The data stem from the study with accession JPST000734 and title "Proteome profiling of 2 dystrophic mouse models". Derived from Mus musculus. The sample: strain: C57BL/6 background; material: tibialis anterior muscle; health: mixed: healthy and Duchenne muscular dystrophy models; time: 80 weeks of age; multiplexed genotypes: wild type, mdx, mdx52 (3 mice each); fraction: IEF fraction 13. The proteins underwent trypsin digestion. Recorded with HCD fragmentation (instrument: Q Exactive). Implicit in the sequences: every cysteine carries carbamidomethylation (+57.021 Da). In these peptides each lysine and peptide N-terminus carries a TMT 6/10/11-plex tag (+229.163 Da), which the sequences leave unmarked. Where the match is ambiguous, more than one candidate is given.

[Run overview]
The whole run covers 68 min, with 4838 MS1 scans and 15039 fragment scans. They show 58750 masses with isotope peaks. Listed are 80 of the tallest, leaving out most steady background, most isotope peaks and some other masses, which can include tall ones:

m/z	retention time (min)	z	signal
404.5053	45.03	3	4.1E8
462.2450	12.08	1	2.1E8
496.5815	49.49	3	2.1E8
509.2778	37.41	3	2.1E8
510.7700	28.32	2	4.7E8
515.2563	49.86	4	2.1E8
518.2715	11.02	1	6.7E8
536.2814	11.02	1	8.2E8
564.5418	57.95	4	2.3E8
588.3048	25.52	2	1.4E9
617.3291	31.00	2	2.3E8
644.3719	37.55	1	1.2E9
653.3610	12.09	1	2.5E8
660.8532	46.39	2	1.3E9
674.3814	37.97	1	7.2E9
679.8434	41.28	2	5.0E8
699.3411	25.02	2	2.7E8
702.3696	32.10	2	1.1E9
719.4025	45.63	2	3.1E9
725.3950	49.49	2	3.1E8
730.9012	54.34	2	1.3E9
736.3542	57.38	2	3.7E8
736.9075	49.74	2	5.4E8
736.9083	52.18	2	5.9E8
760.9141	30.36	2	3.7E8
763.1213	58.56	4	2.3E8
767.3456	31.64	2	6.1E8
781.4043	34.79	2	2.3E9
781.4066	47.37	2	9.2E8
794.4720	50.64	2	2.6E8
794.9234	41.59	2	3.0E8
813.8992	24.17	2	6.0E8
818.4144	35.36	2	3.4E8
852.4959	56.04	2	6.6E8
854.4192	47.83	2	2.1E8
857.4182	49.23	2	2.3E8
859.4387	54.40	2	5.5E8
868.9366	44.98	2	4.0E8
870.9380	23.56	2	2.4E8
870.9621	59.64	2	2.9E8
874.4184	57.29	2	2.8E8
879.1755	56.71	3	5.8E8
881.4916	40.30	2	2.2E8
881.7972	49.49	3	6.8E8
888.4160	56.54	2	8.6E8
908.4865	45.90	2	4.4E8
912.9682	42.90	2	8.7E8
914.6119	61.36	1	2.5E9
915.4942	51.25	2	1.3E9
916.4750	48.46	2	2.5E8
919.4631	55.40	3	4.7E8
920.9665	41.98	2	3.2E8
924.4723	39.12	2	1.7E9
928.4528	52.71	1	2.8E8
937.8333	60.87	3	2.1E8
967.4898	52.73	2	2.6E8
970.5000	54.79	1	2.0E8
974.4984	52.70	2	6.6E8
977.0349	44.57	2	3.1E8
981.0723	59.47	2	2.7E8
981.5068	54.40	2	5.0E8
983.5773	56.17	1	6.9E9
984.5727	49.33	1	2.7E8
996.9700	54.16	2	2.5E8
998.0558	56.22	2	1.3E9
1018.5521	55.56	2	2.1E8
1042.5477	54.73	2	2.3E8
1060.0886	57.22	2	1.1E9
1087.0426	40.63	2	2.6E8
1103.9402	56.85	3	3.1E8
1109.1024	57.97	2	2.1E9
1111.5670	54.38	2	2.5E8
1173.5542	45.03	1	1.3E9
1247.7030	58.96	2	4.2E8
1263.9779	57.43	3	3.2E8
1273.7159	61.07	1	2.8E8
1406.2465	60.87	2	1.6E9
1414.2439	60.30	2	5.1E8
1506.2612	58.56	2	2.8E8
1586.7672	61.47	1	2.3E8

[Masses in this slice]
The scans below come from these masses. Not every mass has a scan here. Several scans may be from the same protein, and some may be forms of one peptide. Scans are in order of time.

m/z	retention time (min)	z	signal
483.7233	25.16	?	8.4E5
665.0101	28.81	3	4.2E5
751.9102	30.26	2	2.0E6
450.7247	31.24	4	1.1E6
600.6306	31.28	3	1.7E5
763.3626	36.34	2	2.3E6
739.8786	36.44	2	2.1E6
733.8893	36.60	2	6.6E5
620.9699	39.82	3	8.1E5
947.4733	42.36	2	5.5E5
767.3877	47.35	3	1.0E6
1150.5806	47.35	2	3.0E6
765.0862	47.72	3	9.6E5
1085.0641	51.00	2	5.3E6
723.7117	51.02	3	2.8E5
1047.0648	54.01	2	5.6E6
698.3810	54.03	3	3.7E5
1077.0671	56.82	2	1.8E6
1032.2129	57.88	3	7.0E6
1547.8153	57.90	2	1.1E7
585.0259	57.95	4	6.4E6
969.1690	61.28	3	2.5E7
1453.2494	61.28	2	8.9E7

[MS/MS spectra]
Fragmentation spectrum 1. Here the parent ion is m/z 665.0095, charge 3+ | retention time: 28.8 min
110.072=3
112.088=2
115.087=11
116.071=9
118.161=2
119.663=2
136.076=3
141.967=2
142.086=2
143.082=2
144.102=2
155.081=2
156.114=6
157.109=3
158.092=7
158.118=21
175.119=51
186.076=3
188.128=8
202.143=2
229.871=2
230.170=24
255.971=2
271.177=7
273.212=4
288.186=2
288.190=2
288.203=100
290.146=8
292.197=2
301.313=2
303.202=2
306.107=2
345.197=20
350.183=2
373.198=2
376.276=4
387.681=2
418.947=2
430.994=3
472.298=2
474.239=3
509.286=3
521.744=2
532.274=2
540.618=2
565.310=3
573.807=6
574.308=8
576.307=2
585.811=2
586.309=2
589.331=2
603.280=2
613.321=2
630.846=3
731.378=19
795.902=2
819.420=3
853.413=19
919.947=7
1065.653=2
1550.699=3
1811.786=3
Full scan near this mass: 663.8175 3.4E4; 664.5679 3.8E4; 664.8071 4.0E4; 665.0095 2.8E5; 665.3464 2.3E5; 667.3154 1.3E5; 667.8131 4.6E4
Explained peaks: y1 = 175.119, y2 = 288.203, y4 = 532.274, b1 = 345.197, b2 = 474.239, b3 = 603.280, b5^2 = 509.286, b6^2 = 573.807, b9^2 = 731.378, b10^2 = 795.902, b11^2 = 853.413, y1-H2O = 157.109, y1-NH3 = 158.092, y2-NH3 = 271.177, imm(R-NH3) = 112.088, whole tag = 230.170, b6^2 isotope = 574.308
Sequence: DEEGKELSDEDIR [secure]
Source protein: Cytochrome P450, family 4, subfamily f, polypeptide 39 (Cyp4f39, Q8BGU0)

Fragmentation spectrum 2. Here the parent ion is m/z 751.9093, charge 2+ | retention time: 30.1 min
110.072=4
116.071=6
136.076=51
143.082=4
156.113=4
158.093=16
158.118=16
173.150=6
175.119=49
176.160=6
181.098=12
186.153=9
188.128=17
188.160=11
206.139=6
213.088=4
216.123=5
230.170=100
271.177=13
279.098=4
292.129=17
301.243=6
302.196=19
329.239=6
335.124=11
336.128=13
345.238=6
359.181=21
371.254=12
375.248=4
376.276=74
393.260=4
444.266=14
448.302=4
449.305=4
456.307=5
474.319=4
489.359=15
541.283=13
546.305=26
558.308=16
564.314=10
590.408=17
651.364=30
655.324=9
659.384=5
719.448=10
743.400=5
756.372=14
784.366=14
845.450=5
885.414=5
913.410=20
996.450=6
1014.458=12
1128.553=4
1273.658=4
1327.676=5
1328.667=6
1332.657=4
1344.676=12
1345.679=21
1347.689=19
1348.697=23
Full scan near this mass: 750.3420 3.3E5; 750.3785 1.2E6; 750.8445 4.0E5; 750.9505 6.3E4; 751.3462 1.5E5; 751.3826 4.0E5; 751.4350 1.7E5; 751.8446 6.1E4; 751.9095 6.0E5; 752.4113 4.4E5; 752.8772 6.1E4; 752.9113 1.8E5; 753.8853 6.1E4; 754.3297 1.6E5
Explained peaks: y1 = 376.276, y2 = 489.359, y3 = 590.408, y4 = 719.448, b1 = 329.239, b2 = 444.266, b3 = 541.283, b4 = 655.324, b5 = 784.366, b6 = 913.410, b7 = 1014.458, b7-H2O = 996.450, a1 = 301.243, a5 = 756.372, a6 = 885.414, parent-NH3^2 = 743.400, whole tag = 230.170
Sequence: VDD(-h2o)NEETIK [probable]
Source protein: Adenylate kinase isoenzyme 1 (Ak1, Q9R0Y5)

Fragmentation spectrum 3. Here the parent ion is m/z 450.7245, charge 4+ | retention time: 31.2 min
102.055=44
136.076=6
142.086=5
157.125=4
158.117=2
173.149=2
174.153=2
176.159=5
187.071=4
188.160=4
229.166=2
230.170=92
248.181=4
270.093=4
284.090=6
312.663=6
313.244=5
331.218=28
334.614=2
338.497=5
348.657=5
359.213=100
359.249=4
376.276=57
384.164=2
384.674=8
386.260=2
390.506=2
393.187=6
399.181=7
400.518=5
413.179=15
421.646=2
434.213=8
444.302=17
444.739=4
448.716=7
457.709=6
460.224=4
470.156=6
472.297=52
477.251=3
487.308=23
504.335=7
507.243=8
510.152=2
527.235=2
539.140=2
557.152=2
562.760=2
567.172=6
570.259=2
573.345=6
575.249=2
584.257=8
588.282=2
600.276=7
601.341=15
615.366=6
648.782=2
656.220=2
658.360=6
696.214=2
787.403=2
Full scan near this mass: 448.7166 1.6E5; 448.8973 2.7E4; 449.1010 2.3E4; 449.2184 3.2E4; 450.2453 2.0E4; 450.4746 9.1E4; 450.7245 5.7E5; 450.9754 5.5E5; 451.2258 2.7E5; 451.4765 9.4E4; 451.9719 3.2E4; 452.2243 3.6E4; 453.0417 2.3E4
Explained peaks: y1 = 376.276, y2 = 504.335, y5^2 = 457.709, y6^2 = 507.243, y8^2 = 600.276, b1 = 359.213, b2 = 472.297, b3 = 601.341, b4 = 658.360, b5 = 787.403, y1-NH3 = 359.249, y2-NH3 = 487.308, y3-H2O = 615.366, y7-H2O^2 = 562.760, a1 = 331.218, a2 = 444.302, a3 = 573.345, EG internal = 187.071, EVE(ca)N internal = 510.152, E(ca)NEQ internal = 539.140, imm(E) = 102.055, whole tag = 230.170
Sequence: ELEGEVENEQK + a calcium ion in place of two protons (+37.947 Da) (site open) [probable]
Source protein: Myosin-1 (Myh1, Q5SX40) (or a close relative)

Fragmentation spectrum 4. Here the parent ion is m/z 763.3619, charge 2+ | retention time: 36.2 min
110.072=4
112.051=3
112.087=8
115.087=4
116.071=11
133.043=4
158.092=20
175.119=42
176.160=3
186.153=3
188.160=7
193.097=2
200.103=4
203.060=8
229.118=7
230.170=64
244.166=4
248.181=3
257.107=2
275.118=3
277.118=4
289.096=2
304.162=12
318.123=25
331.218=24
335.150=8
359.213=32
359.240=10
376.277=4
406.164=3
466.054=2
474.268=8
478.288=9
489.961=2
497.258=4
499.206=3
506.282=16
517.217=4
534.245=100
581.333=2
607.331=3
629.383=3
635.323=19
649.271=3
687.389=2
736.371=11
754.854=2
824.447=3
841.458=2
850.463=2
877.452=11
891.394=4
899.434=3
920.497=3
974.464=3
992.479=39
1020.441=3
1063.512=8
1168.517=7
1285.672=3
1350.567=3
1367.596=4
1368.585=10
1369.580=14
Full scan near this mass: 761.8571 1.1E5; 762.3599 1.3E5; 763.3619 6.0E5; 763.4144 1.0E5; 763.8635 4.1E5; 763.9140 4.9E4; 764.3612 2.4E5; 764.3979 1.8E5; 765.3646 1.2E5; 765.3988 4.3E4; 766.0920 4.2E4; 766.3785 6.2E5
Explained peaks: y1 = 175.119, y2 = 335.150, y4 = 534.245, y5 = 649.271, y7 = 891.394, y8 = 1020.441, b1 = 359.213, b2 = 506.282, b3 = 635.323, b5 = 877.452, b6 = 992.479, b7 = 1063.512, y1-NH3 = 158.092, y2-NH3 = 318.123, y4-NH3 = 517.217, b6-H2O = 974.464, a1 = 331.218, a2 = 478.288, a3 = 607.331, parent-NH3^2 = 754.854, AQ internal = 200.103, LD internal = 229.118, FE internal = 277.118, QC internal = 289.096, FEE internal = 406.164, imm(R-NH3) = 112.087, imm(C(cam)) = 133.043, whole tag = 230.170
Sequence: EFEELDAQCR [secure]
Source protein: Tyrosine-protein phosphatase non-receptor type 2 (Ptpn2, Q06180)

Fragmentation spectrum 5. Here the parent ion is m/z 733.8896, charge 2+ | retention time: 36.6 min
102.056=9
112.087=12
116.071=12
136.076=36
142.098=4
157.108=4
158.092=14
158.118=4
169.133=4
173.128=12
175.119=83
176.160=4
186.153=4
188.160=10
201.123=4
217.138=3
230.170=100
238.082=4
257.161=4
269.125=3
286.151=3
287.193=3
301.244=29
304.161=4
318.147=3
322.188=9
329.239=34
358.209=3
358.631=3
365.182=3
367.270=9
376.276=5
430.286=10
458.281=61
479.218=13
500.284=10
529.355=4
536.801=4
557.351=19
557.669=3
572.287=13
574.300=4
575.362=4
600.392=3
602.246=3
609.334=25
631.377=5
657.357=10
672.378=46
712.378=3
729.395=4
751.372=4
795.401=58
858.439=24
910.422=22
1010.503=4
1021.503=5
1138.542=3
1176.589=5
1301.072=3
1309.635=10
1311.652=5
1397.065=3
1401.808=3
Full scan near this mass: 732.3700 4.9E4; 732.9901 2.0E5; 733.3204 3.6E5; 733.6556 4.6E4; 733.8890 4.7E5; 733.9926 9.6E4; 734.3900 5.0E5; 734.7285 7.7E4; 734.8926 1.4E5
Explained peaks: y1 = 175.119, y5 = 609.334, y7 = 795.401, y8 = 910.422, y10 = 1138.542, b1 = 329.239, b2 = 458.281, b3 = 557.351, b4 = 672.378, b5 = 729.395, b6 = 858.439, b7 = 1021.503, y1-H2O = 157.108, y1-NH3 = 158.092, y2-NH3 = 257.161, y3-NH3 = 358.209, b5-NH3 = 712.378, a1 = 301.244, a2 = 430.286, a3 = 529.355, TV-CO internal = 173.128, TV internal = 201.123, imm(E) = 102.056, imm(R-NH3) = 112.087, imm(Y) = 136.076, whole tag = 230.170
Sequence: VEVN(deam)GEYATVR [secure]
Source protein: Tubulin-specific chaperone E (Tbce, Q8CIV8)

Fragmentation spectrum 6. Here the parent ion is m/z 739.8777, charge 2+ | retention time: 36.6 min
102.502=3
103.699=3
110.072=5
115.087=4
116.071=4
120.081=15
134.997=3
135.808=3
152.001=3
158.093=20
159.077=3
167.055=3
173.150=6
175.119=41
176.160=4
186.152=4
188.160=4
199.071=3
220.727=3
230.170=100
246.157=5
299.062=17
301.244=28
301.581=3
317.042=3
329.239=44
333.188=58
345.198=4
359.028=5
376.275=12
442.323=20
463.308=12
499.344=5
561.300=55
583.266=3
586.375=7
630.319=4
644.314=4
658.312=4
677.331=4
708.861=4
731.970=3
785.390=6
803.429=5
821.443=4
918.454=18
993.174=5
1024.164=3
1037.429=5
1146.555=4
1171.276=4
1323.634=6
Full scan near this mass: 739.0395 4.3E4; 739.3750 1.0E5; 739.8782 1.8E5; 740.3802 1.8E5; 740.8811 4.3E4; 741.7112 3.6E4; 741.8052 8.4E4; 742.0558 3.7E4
Explained peaks: y1 = 175.119, y2 = 246.157, y3 = 333.188, y5 = 561.300, y10 = 1037.429, b1 = 329.239, b2 = 442.323, b3 = 499.344, b4 = 586.375, b6 = 803.429, b7 = 918.454, y1-NH3 = 158.093, y6-H2O = 658.312, a1 = 301.244, SA internal = 159.077, whole tag = 230.170
Sequence: VIGSGCN(deam)LDSAR [secure]
Source protein: L-lactate dehydrogenase A chain (Ldha, P06151) (or a close relative)

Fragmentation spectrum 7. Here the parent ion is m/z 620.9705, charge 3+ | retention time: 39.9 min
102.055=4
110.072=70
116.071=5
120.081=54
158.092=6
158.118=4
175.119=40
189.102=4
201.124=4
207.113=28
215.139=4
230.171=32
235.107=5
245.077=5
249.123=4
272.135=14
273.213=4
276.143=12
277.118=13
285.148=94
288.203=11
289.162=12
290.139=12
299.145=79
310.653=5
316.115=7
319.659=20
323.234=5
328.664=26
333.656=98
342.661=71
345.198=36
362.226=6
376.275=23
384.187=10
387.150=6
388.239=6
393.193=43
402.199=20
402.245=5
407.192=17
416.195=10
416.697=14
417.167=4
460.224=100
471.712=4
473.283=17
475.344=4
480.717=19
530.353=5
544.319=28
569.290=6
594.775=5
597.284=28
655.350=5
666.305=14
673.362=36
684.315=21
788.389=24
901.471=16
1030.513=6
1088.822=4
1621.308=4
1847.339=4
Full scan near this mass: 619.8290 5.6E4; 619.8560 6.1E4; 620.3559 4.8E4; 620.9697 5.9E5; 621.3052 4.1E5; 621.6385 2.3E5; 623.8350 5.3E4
Explained peaks: y1 = 175.119, y2 = 289.162, y3 = 402.245, y4 = 473.283, y5 = 544.319, y6 = 673.362, y7 = 788.389, y8 = 901.471, y9 = 1030.513, b1 = 345.198, b2 = 460.224, b3 = 597.284, b3^2 = 299.145, b4 = 684.315, b4^2 = 342.661, b5^2 = 416.195, b6^2 = 480.717, b8^2 = 594.775, y1-NH3 = 158.092, y2-NH3 = 272.135, y6-H2O = 655.350, b3-H2O^2 = 290.139, b4-H2O = 666.305, b4-H2O^2 = 333.656, b5-H2O^2 = 407.192, b6-H2O^2 = 471.712, a3 = 569.290, SF-CO internal = 207.113, SF internal = 235.107, DE internal = 245.077, FE-CO internal = 249.123, FE internal = 277.118, DEA internal = 316.115, DEAA internal = 387.150, imm(E) = 102.055, imm(H) = 110.072, imm(F) = 120.081, whole tag = 230.171
Sequence: DDHSFELDEAALNR [secure]
Source protein: Atlastin-1 (Atl1, Q8BH66)

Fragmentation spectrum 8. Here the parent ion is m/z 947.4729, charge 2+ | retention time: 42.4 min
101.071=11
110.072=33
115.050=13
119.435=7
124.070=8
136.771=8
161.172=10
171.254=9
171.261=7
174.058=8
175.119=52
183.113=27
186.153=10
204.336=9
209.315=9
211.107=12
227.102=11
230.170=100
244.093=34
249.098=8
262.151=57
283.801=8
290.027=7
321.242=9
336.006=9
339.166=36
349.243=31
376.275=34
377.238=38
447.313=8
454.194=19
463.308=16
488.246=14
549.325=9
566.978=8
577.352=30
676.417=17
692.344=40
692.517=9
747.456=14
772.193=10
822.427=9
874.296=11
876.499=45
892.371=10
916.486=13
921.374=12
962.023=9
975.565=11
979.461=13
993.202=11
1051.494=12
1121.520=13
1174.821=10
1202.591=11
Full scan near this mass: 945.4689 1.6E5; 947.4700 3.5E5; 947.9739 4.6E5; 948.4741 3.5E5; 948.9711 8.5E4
Explained peaks: y1 = 175.119, y2 = 262.151, y4 = 488.246, y12 = 1202.591, b1 = 377.238, b4 = 692.344, b7 = 979.461, b9 = 1121.520, a1 = 349.243, a3 = 549.325, whole tag = 230.170
Sequence: FAEDSAEAAVSVPESR [probable]
Source protein: UPF0688 protein C1orf174 homolog (Q80WR5)

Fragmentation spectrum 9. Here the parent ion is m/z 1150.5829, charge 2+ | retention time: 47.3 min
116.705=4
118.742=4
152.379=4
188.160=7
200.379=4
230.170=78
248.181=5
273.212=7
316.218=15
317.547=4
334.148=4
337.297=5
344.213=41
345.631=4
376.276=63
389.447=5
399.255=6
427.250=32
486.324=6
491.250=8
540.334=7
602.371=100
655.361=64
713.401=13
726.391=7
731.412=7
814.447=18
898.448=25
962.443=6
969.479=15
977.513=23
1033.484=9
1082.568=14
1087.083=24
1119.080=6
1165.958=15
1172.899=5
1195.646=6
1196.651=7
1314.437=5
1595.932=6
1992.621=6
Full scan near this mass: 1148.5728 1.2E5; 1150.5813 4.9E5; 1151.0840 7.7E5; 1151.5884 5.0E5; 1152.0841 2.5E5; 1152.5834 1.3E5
Explained peaks: y1 = 376.276, y3 = 602.371, y4 = 731.412, b1 = 344.213, b2 = 491.250, b7 = 962.443, b8 = 1033.484, y4-H2O = 713.401, y5-CH4SO = 814.447, y6-CH4SO = 977.513, b2-CH4SO = 427.250, b3-CH4SO = 540.334, b4-CH4SO = 655.361, b7-CH4SO = 898.448, b8-CH4SO = 969.479, b9-CH4SO = 1082.568, b10-CH4SO = 1195.646, a1 = 316.218, whole tag = 230.170, b10-CH4SO isotope = 1196.651
Sequence: NM(ox)IDAGDALIYM(ox)EPEK [probable]
Source protein: Leucine--tRNA ligase, cytoplasmic (Lars1, Q8BMJ2)

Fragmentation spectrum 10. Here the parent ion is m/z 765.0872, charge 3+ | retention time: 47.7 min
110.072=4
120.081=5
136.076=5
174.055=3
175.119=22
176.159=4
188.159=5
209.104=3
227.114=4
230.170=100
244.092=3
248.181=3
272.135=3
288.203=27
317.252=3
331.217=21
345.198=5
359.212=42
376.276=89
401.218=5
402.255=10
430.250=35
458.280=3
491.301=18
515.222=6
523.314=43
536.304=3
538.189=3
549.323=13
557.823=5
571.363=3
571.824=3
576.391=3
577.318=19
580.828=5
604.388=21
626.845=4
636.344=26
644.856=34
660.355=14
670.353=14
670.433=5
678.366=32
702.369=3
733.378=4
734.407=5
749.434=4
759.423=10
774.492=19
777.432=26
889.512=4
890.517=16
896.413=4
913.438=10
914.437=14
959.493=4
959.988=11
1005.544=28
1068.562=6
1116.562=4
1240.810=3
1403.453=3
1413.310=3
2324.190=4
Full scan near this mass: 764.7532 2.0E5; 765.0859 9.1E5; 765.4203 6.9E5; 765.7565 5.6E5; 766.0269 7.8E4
Explained peaks: y1 = 376.276, y2 = 491.301, y3 = 604.388, y5 = 774.492, y6 = 889.512, y7^2 = 523.314, y8^2 = 580.828, y9^2 = 644.856, y10^2 = 702.369, b1 = 359.212, b2 = 430.250, b3 = 577.318, b4 = 678.366, b5 = 777.432, b6 = 890.517, b7 = 1005.544, b15^2 = 959.493, y8-H2O^2 = 571.824, y9-NH3^2 = 636.344, b4-H2O = 660.355, a1 = 331.217, a2 = 402.255, a3 = 549.323, a5 = 749.434, DQ internal = 244.092, N(deam)R internal = 272.135, DQN(deam)R internal = 515.222, imm(F) = 120.081, whole tag = 230.170
Sequence: EAFTVIDQN(deam)RDGIIDK [probable]
Source protein: Myosin regulatory light chain 11 (Myl11, P97457)

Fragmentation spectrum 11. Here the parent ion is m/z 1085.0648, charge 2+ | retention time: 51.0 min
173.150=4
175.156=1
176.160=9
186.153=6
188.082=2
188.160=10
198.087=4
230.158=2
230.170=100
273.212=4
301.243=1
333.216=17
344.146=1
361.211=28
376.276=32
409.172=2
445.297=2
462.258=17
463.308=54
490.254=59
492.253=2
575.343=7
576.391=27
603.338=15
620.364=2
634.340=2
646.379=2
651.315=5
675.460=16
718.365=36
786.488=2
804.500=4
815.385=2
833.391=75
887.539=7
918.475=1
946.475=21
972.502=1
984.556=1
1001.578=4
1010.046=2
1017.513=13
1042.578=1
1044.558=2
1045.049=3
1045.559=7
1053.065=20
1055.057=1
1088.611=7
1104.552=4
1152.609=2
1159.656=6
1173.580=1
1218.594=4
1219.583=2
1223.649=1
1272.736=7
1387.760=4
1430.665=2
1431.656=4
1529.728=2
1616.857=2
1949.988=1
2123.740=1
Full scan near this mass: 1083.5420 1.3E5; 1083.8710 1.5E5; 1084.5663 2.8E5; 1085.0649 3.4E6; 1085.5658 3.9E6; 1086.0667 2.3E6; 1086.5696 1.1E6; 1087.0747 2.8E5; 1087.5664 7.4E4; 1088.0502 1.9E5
Explained peaks: y1 = 376.276, y2 = 463.308, y3 = 576.391, y4 = 675.460, y5 = 804.500, y8 = 1152.609, y9 = 1223.649, b1 = 361.211, b2 = 490.254, b3 = 603.338, b4 = 718.365, b5 = 833.391, b6 = 946.475, b7 = 1017.513, b8 = 1104.552, b9 = 1218.594, y2-H2O = 445.297, y5-H2O = 786.488, y6-CH4SO = 887.539, y7-CH4SO = 1001.578, y8-CH4SO = 1088.611, y9-CH4SO = 1159.656, y10-CH4SO = 1272.736, y11-CH4SO = 1387.760, b5-H2O = 815.385, b11-CH4SO = 1430.665, b12-CH4SO = 1529.728, a1 = 333.216, a2 = 462.258, a3 = 575.343, a6 = 918.475, parent-CH4SO^2 = 1053.065, IDD internal = 344.146, whole tag = 230.170
Sequence: MEIDDLASNM(ox)EVISK [secure]
Source protein: Myosin-1 (Myh1, Q5SX40)

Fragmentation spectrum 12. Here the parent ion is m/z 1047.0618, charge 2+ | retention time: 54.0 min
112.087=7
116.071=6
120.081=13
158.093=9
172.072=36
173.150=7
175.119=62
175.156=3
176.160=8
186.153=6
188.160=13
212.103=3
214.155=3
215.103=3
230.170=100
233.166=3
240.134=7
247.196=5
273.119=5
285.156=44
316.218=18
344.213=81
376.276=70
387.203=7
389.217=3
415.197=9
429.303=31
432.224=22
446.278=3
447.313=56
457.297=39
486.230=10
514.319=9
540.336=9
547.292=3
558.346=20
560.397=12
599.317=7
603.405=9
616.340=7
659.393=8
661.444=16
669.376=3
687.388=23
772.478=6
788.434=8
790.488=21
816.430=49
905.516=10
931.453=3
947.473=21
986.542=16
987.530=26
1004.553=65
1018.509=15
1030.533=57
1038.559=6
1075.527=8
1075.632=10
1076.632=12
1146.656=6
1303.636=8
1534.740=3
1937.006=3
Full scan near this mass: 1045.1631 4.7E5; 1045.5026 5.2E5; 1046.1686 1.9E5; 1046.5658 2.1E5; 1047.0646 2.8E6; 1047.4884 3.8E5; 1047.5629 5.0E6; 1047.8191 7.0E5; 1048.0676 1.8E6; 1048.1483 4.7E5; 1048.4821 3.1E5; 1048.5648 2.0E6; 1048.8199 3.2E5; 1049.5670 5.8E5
Explained peaks: y1 = 376.276, y2 = 447.313, y3 = 560.397, y4 = 661.444, y5 = 790.488, y6 = 905.516, y9 = 1146.656, b1 = 344.213, b2 = 457.297, b3 = 558.346, b4 = 687.388, b5 = 816.430, b6 = 947.473, b7 = 1018.509, b8 = 1075.527, b10 = 1303.636, y5-H2O = 772.478, b3-H2O = 540.336, b4-H2O = 669.376, a1 = 316.218, a2 = 429.303, a4 = 659.393, a5 = 788.434, parent-NH3^2 = 1038.559, whole tag = 230.170
Sequence: NLTEEMAGLDETIAK [secure]
Source protein: Myosin-1 (Myh1, Q5SX40) (or a close relative)

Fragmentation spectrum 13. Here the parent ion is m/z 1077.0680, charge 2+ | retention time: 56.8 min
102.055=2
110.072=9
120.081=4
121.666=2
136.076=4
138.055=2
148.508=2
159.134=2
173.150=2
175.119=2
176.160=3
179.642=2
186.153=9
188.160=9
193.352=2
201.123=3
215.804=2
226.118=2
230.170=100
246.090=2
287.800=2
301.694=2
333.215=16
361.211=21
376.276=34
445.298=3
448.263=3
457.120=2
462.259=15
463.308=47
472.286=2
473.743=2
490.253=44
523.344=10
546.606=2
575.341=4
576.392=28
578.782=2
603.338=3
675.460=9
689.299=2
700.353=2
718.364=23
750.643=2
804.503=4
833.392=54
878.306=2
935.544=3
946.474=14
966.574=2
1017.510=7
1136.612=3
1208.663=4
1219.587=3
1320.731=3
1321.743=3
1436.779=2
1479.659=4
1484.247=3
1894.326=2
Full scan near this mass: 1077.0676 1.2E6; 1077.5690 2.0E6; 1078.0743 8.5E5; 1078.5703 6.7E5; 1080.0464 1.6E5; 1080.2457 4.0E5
Compared with scan 11, the neutral mass is about 15.99 Da lighter. Shared peaks include that scan's b5, b6, b7, y1, y2, y3, y4 and y5. Moved by the same mass: that scan's y8 to 1136.612.
Explained peaks: y1 = 376.276, y2 = 463.308, y3 = 576.392, y4 = 675.460, y5 = 804.503, y6 = 935.544, y8 = 1136.612, y10 = 1320.731, b1 = 361.211, b2 = 490.253, b3 = 603.338, b4 = 718.364, b5 = 833.392, b6 = 946.474, b7 = 1017.510, y2-H2O = 445.298, b4-H2O = 700.353, a1 = 333.215, a2 = 462.259, a3 = 575.341, IS internal = 201.123, NM internal = 246.090, imm(E) = 102.055, whole tag = 230.170, y10 isotope = 1321.743
Sequence: MEIDDLASNMEVISK [secure]
Source protein: Myosin-1 (Myh1, Q5SX40)

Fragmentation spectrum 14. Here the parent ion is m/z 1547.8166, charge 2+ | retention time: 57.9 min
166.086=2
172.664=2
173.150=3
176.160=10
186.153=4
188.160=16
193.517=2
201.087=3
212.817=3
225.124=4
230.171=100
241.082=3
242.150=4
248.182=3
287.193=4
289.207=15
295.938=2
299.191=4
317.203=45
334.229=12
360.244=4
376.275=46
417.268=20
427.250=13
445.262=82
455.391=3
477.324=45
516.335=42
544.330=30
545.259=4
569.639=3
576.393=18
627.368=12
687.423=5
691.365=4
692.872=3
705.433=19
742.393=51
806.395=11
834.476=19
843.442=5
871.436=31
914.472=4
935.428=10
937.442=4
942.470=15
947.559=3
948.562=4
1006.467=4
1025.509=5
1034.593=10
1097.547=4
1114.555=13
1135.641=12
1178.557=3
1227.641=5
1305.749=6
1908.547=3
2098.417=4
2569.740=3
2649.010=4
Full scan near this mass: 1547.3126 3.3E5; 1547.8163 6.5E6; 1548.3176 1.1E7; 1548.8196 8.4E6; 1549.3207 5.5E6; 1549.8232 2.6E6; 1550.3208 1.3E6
Explained peaks: y1 = 376.275, y2 = 477.324, y3 = 576.393, y4 = 705.433, y5 = 834.476, y6 = 947.559, y7 = 1034.593, y8 = 1135.641, y10 = 1305.749, b1 = 317.203, b2 = 445.262, b3 = 544.330, b4 = 691.365, b5 = 806.395, b6 = 935.428, b7 = 1006.467, b9 = 1178.557, y4-H2O = 687.423, b2-H2O = 427.250, b4-CH4SO = 627.368, b5-CH4SO = 742.393, b6-CH4SO = 871.436, b7-CH4SO = 942.470, b9-CH4SO = 1114.555, b10-CH4SO = 1227.641, a1 = 289.207, a2 = 417.268, a3 = 516.335, EA internal = 201.087, LQ internal = 242.150, whole tag = 230.171
Sequence: SQVM(ox)DEATALQLQEGLTSIEEVTK [secure]
Source protein: Plectin (Plec, Q9QXS1)

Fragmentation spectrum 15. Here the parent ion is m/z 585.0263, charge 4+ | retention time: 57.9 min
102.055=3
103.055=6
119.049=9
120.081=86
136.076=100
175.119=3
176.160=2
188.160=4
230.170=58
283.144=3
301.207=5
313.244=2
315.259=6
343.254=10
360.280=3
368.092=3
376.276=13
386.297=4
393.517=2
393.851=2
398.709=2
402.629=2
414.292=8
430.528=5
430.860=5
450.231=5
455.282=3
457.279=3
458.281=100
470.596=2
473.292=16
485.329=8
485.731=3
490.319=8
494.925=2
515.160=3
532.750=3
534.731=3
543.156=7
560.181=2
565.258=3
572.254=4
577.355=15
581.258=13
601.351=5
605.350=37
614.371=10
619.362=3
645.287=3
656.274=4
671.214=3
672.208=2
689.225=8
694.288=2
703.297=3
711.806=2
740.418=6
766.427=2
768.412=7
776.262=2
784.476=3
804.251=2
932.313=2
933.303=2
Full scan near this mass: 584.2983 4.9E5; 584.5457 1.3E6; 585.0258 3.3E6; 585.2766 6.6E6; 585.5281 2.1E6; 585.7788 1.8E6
Explained peaks: y1 = 376.276, y2 = 490.319, y3 = 619.362, y4 = 766.427, y9^2 = 711.806, b1 = 343.254, b2 = 458.281, b3 = 605.350, b4 = 768.412, y2-NH3 = 473.292, y3-H2O = 601.351, y8-H2O^2 = 645.287, y9-NH3^2 = 703.297, a1 = 315.259, a3 = 577.355, a4 = 740.418, imm(E) = 102.055, imm(F) = 120.081, imm(Y) = 136.076, whole tag = 230.170
Sequence: IDFYFDENPYFENK, carrying a calcium ion in place of two protons (+37.947 Da) at an undetermined site [probable]
Source protein: Protein SET (Set, Q9EQU5)

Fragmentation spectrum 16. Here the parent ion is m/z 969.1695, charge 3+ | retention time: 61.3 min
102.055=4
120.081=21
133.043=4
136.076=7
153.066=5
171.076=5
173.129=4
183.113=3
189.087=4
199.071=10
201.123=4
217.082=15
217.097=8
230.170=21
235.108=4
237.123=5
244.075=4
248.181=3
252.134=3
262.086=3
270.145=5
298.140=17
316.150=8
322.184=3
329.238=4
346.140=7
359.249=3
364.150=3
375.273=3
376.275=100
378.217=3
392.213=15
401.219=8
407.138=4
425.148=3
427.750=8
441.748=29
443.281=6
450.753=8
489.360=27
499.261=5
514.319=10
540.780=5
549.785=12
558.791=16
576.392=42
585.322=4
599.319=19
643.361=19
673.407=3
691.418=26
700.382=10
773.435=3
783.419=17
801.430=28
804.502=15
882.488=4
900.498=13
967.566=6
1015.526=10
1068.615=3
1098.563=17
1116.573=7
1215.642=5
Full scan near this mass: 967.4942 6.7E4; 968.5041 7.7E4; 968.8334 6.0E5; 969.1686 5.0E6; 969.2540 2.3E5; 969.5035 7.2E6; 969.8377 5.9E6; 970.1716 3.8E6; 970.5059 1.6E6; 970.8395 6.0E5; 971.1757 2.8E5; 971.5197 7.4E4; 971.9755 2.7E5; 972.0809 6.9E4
Explained peaks: y1 = 376.275, y2 = 489.360, y3 = 576.392, y4 = 691.418, y5 = 804.502, y6 = 967.566, y7 = 1068.615, b1 = 329.238, b2 = 443.281, b3 = 514.319, b4 = 643.361, b5 = 700.382, b6 = 801.430, b7 = 900.498, b8 = 1015.526, b9 = 1116.573, b10 = 1215.642, y1-NH3 = 359.249, y4-H2O = 673.407, b6-H2O = 783.419, b7-H2O = 882.488, b9-H2O = 1098.563, a6 = 773.435, TV-CO internal = 173.129, TV-H2O internal = 183.113, DT-CO internal = 189.087, DT-H2O internal = 199.071, TV internal = 201.123, DT internal = 217.082, FS-H2O internal = 217.097, FS internal = 235.108, CT-H2O internal = 244.075, CT internal = 262.086, TVD-H2O internal = 298.140, TVD internal = 316.150, FSE-H2O internal = 346.140, FSE internal = 364.150, CTY-H2O internal = 407.138, CTY internal = 425.148, imm(E) = 102.055, imm(F) = 120.081, imm(C(cam)) = 133.043, imm(Y) = 136.076, whole tag = 230.170
Sequence: VNAEGTVDTVFSEVCTYLDSLK [secure]
Source protein: Adenylate kinase isoenzyme 1 (Ak1, Q9R0Y5)

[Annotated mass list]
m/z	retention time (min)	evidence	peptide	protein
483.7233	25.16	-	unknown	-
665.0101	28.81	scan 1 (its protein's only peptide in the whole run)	DEEGKELSDEDIR	Cyp4f39 (rests on one peptide)
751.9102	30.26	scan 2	VDD(-h2o)NEETIK	Ak1
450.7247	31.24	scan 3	ELEGEVENEQK with a calcium ion in place of two protons (+37.947 Da); the site is not settled	Myh1 (or a close relative)
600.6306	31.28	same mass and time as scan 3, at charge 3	ELEGEVENEQK and a calcium ion in place of two protons (+37.947 Da), position not fixed by the fragments	Myh1 (or a close relative)
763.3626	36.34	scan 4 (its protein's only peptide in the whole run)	EFEELDAQCR	Ptpn2 (rests on one peptide)
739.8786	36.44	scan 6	VIGSGCN(deam)LDSAR	Ldha (or a close relative)
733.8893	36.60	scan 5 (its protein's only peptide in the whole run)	VEVN(deam)GEYATVR	Tbce (rests on one peptide)
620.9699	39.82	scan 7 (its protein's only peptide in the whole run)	DDHSFELDEAALNR	Atl1 (rests on one peptide)
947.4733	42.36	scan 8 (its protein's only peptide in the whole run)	FAEDSAEAAVSVPESR	UPF0688 protein C1orf174 homolog (Q80WR5) (rests on one peptide)
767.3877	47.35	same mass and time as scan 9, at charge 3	NM(ox)IDAGDALIYM(ox)EPEK	Lars1
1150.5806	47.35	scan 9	NM(ox)IDAGDALIYM(ox)EPEK	Lars1
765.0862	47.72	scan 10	EAFTVIDQN(deam)RDGIIDK	Myl11
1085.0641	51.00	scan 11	MEIDDLASNM(ox)EVISK	Myh1
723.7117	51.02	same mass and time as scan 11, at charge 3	MEIDDLASNM(ox)EVISK	Myh1
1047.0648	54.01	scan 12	NLTEEMAGLDETIAK	Myh1 (or a close relative)
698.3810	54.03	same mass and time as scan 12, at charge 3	NLTEEMAGLDETIAK	Myh1 (or a close relative)
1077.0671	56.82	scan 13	MEIDDLASNMEVISK	Myh1
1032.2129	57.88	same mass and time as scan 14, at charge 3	SQVM(ox)DEATALQLQEGLTSIEEVTK	Plec
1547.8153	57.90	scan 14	SQVM(ox)DEATALQLQEGLTSIEEVTK	Plec
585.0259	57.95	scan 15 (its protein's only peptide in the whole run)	IDFYFDENPYFENK and a calcium ion in place of two protons (+37.947 Da), position not fixed by the fragments	Set (rests on one peptide)
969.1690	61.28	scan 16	VNAEGTVDTVFSEVCTYLDSLK	Ak1
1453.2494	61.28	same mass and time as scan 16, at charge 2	VNAEGTVDTVFSEVCTYLDSLK	Ak1

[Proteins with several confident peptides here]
- Scans 2 and 16: 2 peptides of Adenylate kinase isoenzyme 1 (Ak1, Q9R0Y5). These scans cover residues 139-147 and 173-194 of its 194 residues.
- Scans 3, 11, 12 and 13: 3 peptides of Myosin-1 (Myh1, Q5SX40). These scans cover residues 984-998, 1233-1247 and 1828-1838 of its 1942 residues. 2 of the peptides could also come from a close relative.